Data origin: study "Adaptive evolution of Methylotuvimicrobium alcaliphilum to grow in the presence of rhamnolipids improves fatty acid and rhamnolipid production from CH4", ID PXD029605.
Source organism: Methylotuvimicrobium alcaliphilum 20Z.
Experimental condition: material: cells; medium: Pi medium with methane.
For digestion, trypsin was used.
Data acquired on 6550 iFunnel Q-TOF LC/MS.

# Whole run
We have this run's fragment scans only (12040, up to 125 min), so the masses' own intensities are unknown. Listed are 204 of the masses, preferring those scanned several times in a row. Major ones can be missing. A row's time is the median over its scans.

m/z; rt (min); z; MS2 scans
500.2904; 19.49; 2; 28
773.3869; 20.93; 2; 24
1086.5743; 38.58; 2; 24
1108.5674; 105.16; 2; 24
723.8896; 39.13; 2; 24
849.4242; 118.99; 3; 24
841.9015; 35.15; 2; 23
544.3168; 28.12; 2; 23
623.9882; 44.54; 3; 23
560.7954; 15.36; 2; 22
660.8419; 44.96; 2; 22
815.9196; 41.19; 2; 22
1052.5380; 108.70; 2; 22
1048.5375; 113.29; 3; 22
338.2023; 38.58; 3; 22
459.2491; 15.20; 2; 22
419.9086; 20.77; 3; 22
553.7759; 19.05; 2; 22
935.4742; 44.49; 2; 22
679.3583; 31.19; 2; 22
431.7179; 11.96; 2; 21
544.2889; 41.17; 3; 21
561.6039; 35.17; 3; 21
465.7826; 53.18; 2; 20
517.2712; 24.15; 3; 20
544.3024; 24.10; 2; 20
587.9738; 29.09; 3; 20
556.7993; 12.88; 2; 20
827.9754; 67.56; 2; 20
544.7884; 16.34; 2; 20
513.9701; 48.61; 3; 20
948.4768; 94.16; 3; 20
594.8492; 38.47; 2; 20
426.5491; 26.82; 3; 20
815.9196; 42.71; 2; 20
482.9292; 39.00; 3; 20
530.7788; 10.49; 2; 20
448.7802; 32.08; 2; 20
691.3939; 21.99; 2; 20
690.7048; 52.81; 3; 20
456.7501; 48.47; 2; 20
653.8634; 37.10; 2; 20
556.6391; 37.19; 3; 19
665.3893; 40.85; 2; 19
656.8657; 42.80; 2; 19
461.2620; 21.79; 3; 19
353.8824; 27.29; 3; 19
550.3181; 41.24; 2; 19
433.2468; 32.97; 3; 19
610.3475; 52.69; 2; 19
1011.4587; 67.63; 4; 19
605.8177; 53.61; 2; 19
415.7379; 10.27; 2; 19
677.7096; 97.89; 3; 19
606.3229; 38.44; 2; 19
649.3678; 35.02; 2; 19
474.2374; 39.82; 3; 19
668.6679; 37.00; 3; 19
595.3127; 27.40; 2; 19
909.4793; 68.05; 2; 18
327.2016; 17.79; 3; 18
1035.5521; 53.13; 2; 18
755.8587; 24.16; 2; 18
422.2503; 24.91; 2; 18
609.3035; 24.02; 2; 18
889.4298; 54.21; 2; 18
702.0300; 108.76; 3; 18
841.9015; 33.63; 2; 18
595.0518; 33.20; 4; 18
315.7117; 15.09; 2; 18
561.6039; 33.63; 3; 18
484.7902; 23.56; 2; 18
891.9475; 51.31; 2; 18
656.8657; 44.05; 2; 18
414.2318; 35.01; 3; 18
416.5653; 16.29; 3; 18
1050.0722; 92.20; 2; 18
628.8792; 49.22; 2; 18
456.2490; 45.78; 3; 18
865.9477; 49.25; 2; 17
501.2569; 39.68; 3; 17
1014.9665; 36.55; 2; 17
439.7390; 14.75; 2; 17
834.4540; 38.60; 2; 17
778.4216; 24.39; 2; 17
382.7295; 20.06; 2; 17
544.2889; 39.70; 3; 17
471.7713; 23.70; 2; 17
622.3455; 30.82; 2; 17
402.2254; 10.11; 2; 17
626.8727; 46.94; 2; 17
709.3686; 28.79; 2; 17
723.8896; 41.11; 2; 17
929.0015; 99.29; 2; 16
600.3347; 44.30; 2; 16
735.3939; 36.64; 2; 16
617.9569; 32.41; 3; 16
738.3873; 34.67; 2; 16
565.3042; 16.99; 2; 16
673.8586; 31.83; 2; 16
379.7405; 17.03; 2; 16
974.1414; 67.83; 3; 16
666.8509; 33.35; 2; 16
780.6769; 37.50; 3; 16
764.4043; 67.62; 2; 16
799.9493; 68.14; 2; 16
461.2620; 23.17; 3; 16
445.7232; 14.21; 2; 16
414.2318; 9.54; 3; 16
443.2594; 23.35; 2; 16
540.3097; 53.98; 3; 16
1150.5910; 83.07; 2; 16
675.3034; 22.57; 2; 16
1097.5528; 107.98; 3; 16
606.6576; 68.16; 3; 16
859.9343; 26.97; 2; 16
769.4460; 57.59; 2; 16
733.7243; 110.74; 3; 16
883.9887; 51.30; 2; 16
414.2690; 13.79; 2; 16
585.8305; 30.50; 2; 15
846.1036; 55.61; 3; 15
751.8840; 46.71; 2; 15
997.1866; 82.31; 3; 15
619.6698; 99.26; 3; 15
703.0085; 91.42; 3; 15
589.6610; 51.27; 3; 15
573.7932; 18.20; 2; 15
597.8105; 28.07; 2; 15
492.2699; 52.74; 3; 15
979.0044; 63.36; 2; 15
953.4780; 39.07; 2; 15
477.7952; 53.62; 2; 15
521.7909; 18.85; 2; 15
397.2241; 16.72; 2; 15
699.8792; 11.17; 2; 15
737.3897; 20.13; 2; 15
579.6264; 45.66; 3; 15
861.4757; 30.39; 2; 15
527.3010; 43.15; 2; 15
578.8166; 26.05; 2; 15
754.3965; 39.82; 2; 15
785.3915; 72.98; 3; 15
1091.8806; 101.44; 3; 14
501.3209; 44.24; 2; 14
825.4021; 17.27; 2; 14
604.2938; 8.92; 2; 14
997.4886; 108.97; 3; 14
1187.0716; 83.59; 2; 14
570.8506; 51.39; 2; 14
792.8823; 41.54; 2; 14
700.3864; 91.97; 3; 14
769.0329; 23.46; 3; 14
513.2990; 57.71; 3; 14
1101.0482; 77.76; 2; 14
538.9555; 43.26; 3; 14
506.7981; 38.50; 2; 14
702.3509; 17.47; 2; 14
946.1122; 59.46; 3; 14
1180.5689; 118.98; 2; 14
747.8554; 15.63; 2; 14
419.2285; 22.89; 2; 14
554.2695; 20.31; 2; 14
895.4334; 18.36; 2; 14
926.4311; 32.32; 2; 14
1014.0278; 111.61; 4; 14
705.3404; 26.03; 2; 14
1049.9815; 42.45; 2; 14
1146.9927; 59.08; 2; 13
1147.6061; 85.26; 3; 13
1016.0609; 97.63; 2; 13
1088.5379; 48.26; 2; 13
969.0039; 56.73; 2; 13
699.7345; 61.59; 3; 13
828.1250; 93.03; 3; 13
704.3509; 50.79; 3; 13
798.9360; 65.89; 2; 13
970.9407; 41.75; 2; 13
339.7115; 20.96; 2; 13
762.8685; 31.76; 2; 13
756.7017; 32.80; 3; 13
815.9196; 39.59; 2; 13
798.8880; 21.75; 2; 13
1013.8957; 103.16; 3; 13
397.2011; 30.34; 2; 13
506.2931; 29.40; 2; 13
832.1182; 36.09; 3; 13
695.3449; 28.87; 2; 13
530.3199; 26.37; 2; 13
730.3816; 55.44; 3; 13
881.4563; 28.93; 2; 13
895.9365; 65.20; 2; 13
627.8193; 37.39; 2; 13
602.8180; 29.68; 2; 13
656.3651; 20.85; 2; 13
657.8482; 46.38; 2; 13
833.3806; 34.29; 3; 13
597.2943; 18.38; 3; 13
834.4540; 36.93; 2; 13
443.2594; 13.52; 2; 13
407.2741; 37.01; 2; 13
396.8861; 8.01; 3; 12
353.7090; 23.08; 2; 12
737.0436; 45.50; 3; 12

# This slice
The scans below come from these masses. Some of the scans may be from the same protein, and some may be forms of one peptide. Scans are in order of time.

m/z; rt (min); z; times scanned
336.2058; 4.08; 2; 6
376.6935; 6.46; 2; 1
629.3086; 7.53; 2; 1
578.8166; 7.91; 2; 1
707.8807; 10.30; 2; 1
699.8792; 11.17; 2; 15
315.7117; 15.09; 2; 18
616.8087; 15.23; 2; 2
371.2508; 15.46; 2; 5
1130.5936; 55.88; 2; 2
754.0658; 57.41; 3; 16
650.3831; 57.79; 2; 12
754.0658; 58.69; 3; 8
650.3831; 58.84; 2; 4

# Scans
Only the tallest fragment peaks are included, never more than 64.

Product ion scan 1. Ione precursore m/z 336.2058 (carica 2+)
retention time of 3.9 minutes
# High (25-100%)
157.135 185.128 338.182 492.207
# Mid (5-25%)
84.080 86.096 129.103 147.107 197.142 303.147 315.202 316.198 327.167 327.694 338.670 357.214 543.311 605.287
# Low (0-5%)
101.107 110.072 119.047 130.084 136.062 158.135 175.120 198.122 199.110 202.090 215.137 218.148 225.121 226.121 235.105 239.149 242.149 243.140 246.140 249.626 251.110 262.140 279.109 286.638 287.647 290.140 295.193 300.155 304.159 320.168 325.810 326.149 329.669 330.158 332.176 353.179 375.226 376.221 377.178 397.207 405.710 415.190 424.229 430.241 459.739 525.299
Interpretation: none found

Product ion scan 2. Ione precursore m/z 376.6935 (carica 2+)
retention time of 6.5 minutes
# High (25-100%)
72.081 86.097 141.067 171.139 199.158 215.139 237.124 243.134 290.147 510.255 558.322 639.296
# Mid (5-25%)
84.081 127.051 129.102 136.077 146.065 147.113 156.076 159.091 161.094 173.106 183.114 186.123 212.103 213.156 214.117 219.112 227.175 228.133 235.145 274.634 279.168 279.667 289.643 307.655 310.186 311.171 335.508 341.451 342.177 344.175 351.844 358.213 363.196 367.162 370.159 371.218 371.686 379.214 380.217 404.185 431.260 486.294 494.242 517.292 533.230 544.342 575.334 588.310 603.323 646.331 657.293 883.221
Interpretation: unassigned

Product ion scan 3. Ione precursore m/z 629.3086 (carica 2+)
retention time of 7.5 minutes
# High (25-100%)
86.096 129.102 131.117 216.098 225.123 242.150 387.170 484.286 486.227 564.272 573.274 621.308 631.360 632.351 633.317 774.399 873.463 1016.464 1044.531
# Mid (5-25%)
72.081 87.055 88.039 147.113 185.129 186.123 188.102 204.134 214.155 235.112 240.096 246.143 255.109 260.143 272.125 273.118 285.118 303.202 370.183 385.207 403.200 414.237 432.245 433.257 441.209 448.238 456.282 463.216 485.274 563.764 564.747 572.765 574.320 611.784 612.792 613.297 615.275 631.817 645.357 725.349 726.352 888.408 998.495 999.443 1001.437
Interpretation: IQQYNYEATK
Conf.: 99%
Other contenders: nothing close
Fragment ions: 147.113 [y1] | 448.238 [y4] | 725.349 [y6] | 888.408 [y7] | 1016.464 [y8] | 572.765 [y9^2+] | 242.150 [b2] | 129.102 [y1-H2O] | 999.443 [y8-NH3] | 563.764 [y9-H2O^2+] | 225.123 [b2-NH3] | 214.155 [a2] | 86.096 [immonium L/I] | 87.055 [immonium N]

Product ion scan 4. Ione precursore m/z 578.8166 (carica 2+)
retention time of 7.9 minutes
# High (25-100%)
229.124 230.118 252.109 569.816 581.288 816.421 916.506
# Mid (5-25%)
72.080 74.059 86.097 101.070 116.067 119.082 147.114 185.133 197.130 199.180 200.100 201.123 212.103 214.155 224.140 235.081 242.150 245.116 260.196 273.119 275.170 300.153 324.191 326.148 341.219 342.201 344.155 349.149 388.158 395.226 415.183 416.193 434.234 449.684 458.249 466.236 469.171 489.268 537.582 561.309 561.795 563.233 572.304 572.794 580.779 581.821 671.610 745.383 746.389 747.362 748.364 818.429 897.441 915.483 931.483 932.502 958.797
Interpretation: QLVAQQNDIK
Conf.: 99%
Other contenders: nothing close
Fragment ions: 147.114 [y1] | 260.196 [y2] | 489.268 [y4] | 745.383 [y6] | 816.421 [y7] | 915.483 [y8] | 458.249 [y8^2+] | 242.150 [b2] | 341.219 [b3] | 897.441 [b8] | 224.140 [b2-H2O] | 324.191 [b3-NH3] | 395.226 [b4-NH3] | 101.070 [a1] | 214.155 [a2] | 569.816 [precursor-H2O^2+] | 72.080 [immonium V] | 86.097 [immonium L/I]

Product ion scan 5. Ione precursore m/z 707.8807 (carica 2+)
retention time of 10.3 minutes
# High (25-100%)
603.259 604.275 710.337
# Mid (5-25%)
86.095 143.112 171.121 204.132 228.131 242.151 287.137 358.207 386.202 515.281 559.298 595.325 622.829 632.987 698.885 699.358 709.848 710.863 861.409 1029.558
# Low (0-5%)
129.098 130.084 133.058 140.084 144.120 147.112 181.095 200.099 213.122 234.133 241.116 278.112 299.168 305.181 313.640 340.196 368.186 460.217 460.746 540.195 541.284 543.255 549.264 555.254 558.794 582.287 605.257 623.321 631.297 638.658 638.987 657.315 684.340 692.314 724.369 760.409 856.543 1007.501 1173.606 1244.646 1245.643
Interpretation: AVAGSPTAQEVVTGK
Conf.: 99%
Other contenders: nothing close
Fragment ions: 147.112 [y1] | 204.132 [y2] | 305.181 [y3] | 760.409 [y7] | 1029.558 [y10] | 515.281 [y10^2+] | 558.794 [y11^2+] | 1173.606 [y12] | 1244.646 [y13] | 622.829 [y13^2+] | 242.151 [b3] | 299.168 [b4] | 386.202 [b5] | 130.084 [y1-NH3] | 368.186 [b5-H2O] | 358.207 [a5] | 698.885 [precursor-H2O^2+] | 699.358 [precursor-NH3^2+] | 228.131 [int(VAG)] | 559.298 [y11^2+ M+1] | 1245.643 [y13 M+1]

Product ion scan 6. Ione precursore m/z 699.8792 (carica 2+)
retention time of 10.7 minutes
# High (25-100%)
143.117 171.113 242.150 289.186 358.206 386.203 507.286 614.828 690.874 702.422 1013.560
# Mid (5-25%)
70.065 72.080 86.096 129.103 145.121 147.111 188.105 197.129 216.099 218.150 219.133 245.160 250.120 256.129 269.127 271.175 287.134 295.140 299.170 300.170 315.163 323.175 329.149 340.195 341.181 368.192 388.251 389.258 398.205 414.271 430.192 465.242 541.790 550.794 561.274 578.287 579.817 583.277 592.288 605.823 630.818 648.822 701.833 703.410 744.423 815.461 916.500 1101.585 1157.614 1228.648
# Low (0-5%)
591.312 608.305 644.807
Interpretation: AVAGSPTAQEVVAAK
Conf.: 99%
Other contenders: nothing close
Fragment ions: 147.111 [y1] | 218.150 [y2] | 289.186 [y3] | 388.251 [y4] | 744.423 [y7] | 815.461 [y8] | 916.500 [y9] | 1013.560 [y10] | 507.286 [y10^2+] | 550.794 [y11^2+] | 1157.614 [y12] | 1228.648 [y13] | 614.828 [y13^2+] | 171.113 [b2] | 242.150 [b3] | 299.170 [b4] | 386.203 [b5] | 129.103 [y1-H2O] | 271.175 [y3-H2O] | 541.790 [y11-H2O^2+] | 605.823 [y13-H2O^2+] | 368.192 [b5-H2O] | 465.242 [b6-H2O] | 143.117 [a2] | 358.206 [a5] | 690.874 [precursor-H2O^2+] | 216.099 [int(AGS)] | 315.163 [int(VAGS)] | 398.205 [int(PTAQ)] | 430.192 [int(TAQE)] | 70.065 [immonium P] | 72.080 [immonium V]

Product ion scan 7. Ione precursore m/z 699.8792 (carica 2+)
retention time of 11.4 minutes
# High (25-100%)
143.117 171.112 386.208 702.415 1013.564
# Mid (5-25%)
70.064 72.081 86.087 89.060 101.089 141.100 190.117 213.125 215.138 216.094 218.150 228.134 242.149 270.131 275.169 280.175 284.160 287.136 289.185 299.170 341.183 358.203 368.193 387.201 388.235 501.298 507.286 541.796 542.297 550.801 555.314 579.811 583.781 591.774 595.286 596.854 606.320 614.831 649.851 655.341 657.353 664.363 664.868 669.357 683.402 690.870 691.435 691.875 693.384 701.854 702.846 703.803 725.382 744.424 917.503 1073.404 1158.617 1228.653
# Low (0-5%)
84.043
Same precursor as scan 6. Recurring here: that scan's y2, y3, y7, y10, y10^2+, y11^2+, y13 and y13^2+.
Interpretation: AVAGSPTAQEVVAAK
Conf.: 99%
Other contenders: nothing close
Fragment ions: 218.150 [y2] | 289.185 [y3] | 744.424 [y7] | 1013.564 [y10] | 507.286 [y10^2+] | 550.801 [y11^2+] | 1228.653 [y13] | 614.831 [y13^2+] | 664.363 [y14^2+] | 171.112 [b2] | 242.149 [b3] | 299.170 [b4] | 386.208 [b5] | 655.341 [b8] | 541.796 [y11-H2O^2+] | 606.320 [y13-NH3^2+] | 368.193 [b5-H2O] | 143.117 [a2] | 690.870 [precursor-H2O^2+] | 228.134 [int(VAG)] | 70.064 [immonium P] | 72.081 [immonium V] | 84.043 [immonium E-H2O] | 542.297 [y11-H2O^2+ M+1] | 664.868 [y14^2+ M+1]

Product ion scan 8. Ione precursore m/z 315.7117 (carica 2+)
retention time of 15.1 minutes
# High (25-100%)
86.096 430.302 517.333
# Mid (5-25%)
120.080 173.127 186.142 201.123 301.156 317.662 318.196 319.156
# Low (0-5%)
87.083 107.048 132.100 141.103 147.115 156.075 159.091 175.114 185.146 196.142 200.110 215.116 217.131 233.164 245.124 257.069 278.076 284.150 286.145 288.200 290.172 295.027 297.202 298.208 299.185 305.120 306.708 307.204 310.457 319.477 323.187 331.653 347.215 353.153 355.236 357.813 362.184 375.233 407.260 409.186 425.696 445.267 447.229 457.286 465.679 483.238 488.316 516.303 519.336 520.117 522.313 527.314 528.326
Interpretation: unidentified

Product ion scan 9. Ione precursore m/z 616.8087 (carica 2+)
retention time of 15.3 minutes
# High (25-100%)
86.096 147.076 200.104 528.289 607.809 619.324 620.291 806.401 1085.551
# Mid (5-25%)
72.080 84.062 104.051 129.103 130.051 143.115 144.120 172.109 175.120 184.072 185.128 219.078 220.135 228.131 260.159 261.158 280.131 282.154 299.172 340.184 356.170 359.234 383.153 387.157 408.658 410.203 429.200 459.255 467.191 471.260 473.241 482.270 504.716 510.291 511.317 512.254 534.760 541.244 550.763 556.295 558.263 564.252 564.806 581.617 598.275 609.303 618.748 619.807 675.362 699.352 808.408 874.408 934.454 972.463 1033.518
Interpretation: QAVQMFGPAQR
Conf.: 99%
Other contenders: nothing close
Fragment ions: 175.120 [y1] | 471.260 [y4] | 528.289 [y5] | 675.362 [y6] | 806.401 [y7] | 934.454 [y8] | 1033.518 [y9] | 200.104 [b2] | 299.172 [b3] | 558.263 [b5] | 410.203 [b4-NH3] | 541.244 [b5-NH3] | 172.109 [a2] | 607.809 [precursor-H2O^2+] | 72.080 [immonium V] | 104.051 [immonium M]

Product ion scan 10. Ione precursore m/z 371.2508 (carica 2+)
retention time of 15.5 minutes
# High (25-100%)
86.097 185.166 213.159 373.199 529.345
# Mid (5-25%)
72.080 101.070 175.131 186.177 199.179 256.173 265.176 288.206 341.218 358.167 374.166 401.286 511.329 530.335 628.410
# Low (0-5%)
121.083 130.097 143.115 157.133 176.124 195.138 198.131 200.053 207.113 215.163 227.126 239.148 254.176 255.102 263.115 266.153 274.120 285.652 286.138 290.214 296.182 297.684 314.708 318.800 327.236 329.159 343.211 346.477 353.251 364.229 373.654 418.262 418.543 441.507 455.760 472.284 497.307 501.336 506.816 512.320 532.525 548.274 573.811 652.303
Interpretation: LVGALLR
Conf.: 75%
Other contenders: nothing close
Fragment ions: 288.206 [y2] | 401.286 [y3] | 529.345 [y5] | 265.176 [y5^2+] | 628.410 [y6] | 314.708 [y6^2+] | 213.159 [b2] | 341.218 [b4] | 512.320 [y5-NH3] | 185.166 [a2] | 72.080 [immonium V] | 86.097 [immonium L/I]

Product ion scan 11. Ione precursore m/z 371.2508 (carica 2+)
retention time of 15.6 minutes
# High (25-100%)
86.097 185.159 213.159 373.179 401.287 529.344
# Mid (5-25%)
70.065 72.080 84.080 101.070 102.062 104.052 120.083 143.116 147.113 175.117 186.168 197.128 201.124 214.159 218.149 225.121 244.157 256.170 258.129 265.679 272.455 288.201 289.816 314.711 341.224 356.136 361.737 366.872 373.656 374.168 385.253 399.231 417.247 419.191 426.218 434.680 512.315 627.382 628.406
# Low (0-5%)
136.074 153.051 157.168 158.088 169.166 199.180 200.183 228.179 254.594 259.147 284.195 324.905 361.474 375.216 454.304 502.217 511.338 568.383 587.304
Interpretation: LVGALLR
Conf.: 95%
Other contenders: nothing close
Fragment ions: 175.117 [y1] | 288.201 [y2] | 401.287 [y3] | 529.344 [y5] | 628.406 [y6] | 314.711 [y6^2+] | 213.159 [b2] | 341.224 [b4] | 454.304 [b5] | 512.315 [y5-NH3] | 72.080 [immonium V] | 86.097 [immonium L/I]

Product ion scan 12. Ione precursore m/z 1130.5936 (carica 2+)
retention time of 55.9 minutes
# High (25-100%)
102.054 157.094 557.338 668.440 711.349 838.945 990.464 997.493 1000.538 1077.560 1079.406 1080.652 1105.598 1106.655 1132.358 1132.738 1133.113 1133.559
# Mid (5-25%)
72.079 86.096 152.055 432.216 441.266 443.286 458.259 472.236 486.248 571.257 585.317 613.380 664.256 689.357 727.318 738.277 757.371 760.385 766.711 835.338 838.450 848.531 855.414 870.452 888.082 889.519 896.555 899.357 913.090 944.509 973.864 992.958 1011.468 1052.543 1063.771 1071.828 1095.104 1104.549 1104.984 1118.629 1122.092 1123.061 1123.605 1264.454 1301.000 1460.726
Interpretation: VGESLVGDGNEVAHIDLIIGPR
Conf.: 90%
Other contenders: nothing close
Fragment ions: 668.440 [y6] | 896.555 [y8] | 838.450 [y16^2+] | 944.509 [y18^2+] | 1052.543 [y20^2+] | 157.094 [b2] | 486.248 [b5] | 585.317 [b6] | 757.371 [b8] | 1460.726 [b15-NH3] | 458.259 [a5] | 1122.092 [precursor-NH3^2+] | 72.079 [immonium V] | 86.096 [immonium L/I] | 102.054 [immonium E]

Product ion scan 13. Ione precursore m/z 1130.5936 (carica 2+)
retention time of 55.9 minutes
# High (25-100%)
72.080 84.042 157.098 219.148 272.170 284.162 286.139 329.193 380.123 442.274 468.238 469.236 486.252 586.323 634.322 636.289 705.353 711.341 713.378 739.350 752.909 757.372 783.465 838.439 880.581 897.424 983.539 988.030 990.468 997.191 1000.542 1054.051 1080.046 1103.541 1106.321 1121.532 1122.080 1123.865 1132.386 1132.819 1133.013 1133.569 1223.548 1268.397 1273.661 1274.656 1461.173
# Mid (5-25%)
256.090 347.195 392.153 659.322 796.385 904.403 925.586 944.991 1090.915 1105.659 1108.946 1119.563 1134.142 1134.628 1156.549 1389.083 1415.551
Same precursor as scan 12 and at about the same time. The peaks in common include scan 12's b2, b5, b8 and y16^2+.
Interpretation: VGESLVGDGNEVAHIDLIIGPR
Conf.: 90%
Other contenders: nothing close
Fragment ions: 272.170 [y2] | 329.193 [y3] | 442.274 [y4] | 783.465 [y7] | 838.439 [y16^2+] | 988.030 [y19^2+] | 157.098 [b2] | 286.139 [b3] | 486.252 [b5] | 757.372 [b8] | 1156.549 [b12] | 468.238 [b5-H2O] | 739.350 [b8-H2O] | 796.385 [b9-H2O] | 1122.080 [precursor-NH3^2+] | 72.080 [immonium V]

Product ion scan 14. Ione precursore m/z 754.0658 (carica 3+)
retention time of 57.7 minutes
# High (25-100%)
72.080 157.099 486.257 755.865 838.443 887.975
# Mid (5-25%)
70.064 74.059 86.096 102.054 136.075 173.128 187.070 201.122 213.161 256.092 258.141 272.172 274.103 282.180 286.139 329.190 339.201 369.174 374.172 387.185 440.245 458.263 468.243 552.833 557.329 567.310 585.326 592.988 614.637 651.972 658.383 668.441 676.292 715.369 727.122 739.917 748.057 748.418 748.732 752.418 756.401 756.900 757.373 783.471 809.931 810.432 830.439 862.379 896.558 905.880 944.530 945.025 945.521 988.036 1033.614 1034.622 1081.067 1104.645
Same neutral mass as scan 12, at another charge, but 2 min later. Shared peaks include scan 12's b2, b5, b6, b8, y6, y8, y16^2+ and y18^2+.
Interpretation: VGESLVGDGNEVAHIDLIIGPR
Conf.: 99%
Other contenders: nothing close
Fragment ions: 272.172 [y2] | 329.190 [y3] | 668.441 [y6] | 783.471 [y7] | 896.558 [y8] | 1033.614 [y9] | 1104.645 [y10] | 552.833 [y10^2+] | 752.418 [y14^2+] | 809.931 [y15^2+] | 838.443 [y16^2+] | 887.975 [y17^2+] | 944.530 [y18^2+] | 988.036 [y19^2+] | 1081.067 [y21^2+] | 157.099 [b2] | 286.139 [b3] | 486.257 [b5] | 585.326 [b6] | 757.373 [b8] | 468.243 [b5-H2O] | 567.310 [b6-H2O] | 258.141 [a3] | 458.263 [a5] | 557.329 [a6] | 173.128 [int(SL-CO)] | 187.070 [int(GE)] | 201.122 [int(SL)] | 213.161 [int(LV)] | 256.092 [int(GES-H2O)] | 274.103 [int(GES)] | 387.185 [int(GESL)] | 70.064 [immonium P] | 72.080 [immonium V] | 86.096 [immonium L/I] | 102.054 [immonium E] | 810.432 [y15^2+ M+1] | 945.025 [y18^2+ M+1] | 1034.622 [y9 M+1]

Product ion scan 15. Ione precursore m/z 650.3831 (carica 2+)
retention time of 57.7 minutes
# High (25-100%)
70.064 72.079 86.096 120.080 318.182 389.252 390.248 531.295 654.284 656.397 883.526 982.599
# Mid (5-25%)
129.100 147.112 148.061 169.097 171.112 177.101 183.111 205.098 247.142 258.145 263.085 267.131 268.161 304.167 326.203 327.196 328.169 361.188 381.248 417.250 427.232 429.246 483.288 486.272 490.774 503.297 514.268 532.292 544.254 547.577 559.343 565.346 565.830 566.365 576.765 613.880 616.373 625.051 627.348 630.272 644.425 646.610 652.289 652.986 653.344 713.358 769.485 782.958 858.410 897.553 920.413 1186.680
Interpretation: IGFVNIPAVLEK
Conf.: 99%
Other contenders: nothing close
Fragment ions: 147.112 [y1] | 559.343 [y5] | 656.397 [y6] | 769.485 [y7] | 883.526 [y8] | 982.599 [y9] | 565.346 [y10^2+] | 1186.680 [y11] | 171.112 [b2] | 318.182 [b3] | 417.250 [b4] | 531.295 [b5] | 258.145 [y2-H2O] | 483.288 [y9-NH3^2+] | 514.268 [b5-NH3] | 627.348 [b6-NH3] | 503.297 [a5] | 169.097 [int(PA)] | 177.101 [int(GF-CO)] | 205.098 [int(GF)] | 304.167 [int(GFV)] | 361.188 [int(FVN)] | 381.248 [int(IPAV)] | 70.064 [immonium P] | 72.079 [immonium V] | 86.096 [immonium L/I] | 120.080 [immonium F]

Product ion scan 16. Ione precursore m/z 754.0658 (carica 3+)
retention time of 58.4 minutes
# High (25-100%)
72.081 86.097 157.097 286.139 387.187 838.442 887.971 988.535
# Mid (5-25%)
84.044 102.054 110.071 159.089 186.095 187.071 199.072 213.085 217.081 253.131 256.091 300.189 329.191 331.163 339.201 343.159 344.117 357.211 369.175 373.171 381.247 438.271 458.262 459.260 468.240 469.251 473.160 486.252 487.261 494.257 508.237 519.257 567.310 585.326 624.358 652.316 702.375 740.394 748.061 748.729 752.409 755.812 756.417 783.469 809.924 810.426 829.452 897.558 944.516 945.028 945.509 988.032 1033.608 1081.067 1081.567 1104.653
The same precursor as scan 14. The peaks in common include that scan's y10, y14^2+, y15^2+, y16^2+, y17^2+, y18^2+, y19^2+ and y21^2+.
Interpretation: VGESLVGDGNEVAHIDLIIGPR
Conf.: 99%
Other contenders: nothing close
Fragment ions: 329.191 [y3] | 783.469 [y7] | 1033.608 [y9] | 1104.653 [y10] | 752.409 [y14^2+] | 809.924 [y15^2+] | 838.442 [y16^2+] | 887.971 [y17^2+] | 944.516 [y18^2+] | 988.032 [y19^2+] | 1081.067 [y21^2+] | 157.097 [b2] | 286.139 [b3] | 373.171 [b4] | 486.252 [b5] | 585.326 [b6] | 468.240 [b5-H2O] | 567.310 [b6-H2O] | 458.262 [a5] | 748.061 [precursor-H2O^3+] | 187.071 [int(GE)] | 199.072 [int(ES-H2O)] | 217.081 [int(ES)] | 300.189 [int(SLV)] | 343.159 [int(NEV)] | 344.117 [int(GDGN)] | 357.211 [int(SLVG)] | 381.247 [int(IIGP)] | 387.187 [int(GESL)] | 72.081 [immonium V] | 84.044 [immonium E-H2O] | 86.097 [immonium L/I] | 102.054 [immonium E] | 110.071 [immonium H] | 988.535 [y19^2+ M+1] | 1081.567 [y21^2+ M+1]

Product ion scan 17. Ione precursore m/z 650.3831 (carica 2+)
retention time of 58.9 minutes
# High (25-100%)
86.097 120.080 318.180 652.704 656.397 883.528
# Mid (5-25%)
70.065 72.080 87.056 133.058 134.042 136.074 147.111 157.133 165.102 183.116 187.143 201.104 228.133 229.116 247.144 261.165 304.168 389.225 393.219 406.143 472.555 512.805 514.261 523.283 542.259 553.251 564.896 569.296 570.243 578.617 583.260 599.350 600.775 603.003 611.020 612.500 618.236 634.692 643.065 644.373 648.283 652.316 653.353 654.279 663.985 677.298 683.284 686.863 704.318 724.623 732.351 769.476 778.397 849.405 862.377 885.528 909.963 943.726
Same precursor as scan 15. Recurring here: that scan's b3, y1, y6, y7 and y8.
Interpretation: IGFVNIPAVLEK
Conf.: 90%
Other contenders: nothing close
Fragment ions: 147.111 [y1] | 656.397 [y6] | 769.476 [y7] | 883.528 [y8] | 318.180 [b3] | 644.373 [b6] | 514.261 [b5-NH3] | 70.065 [immonium P] | 72.080 [immonium V] | 86.097 [immonium L/I] | 87.056 [immonium N] | 120.080 [immonium F]

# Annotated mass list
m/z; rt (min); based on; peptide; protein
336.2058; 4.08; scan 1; unknown; -
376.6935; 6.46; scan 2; unknown; -
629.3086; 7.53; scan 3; IQQYNYEATK; fae2
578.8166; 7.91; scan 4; QLVAQQNDIK; Outer membrane chaperone Skp (OmpH) (G4T348)
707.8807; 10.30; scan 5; AVAGSPTAQEVVTGK; fae2
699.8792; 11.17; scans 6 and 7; AVAGSPTAQEVVAAK; a variant or close relative of fae2
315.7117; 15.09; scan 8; unknown; -
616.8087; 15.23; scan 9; QAVQMFGPAQR; fae2
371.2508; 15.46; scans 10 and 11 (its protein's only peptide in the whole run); LVGALLR; fdsC (rests on one peptide)
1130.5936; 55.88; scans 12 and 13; VGESLVGDGNEVAHIDLIIGPR; fae2
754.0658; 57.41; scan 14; VGESLVGDGNEVAHIDLIIGPR; fae2
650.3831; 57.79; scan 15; IGFVNIPAVLEK; Outer membrane chaperone Skp (OmpH) (G4T348)
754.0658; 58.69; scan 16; VGESLVGDGNEVAHIDLIIGPR; fae2
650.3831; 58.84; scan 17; IGFVNIPAVLEK; Outer membrane chaperone Skp (OmpH) (G4T348)

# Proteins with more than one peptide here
- Scans 3, 5, 6, 7, 9, 12, 13, 14 and 16: 5 peptides of 5,6,7,8-tetrahydromethanopterin hydro-lyase (fae2, G4T2R0) or of its close relatives.
- Scans 4, 15 and 17: 2 peptides of Outer membrane chaperone Skp (OmpH) (MEALZ_3125, G4T348). These scans cover residues 24-35 and 56-65 of its 166 residues.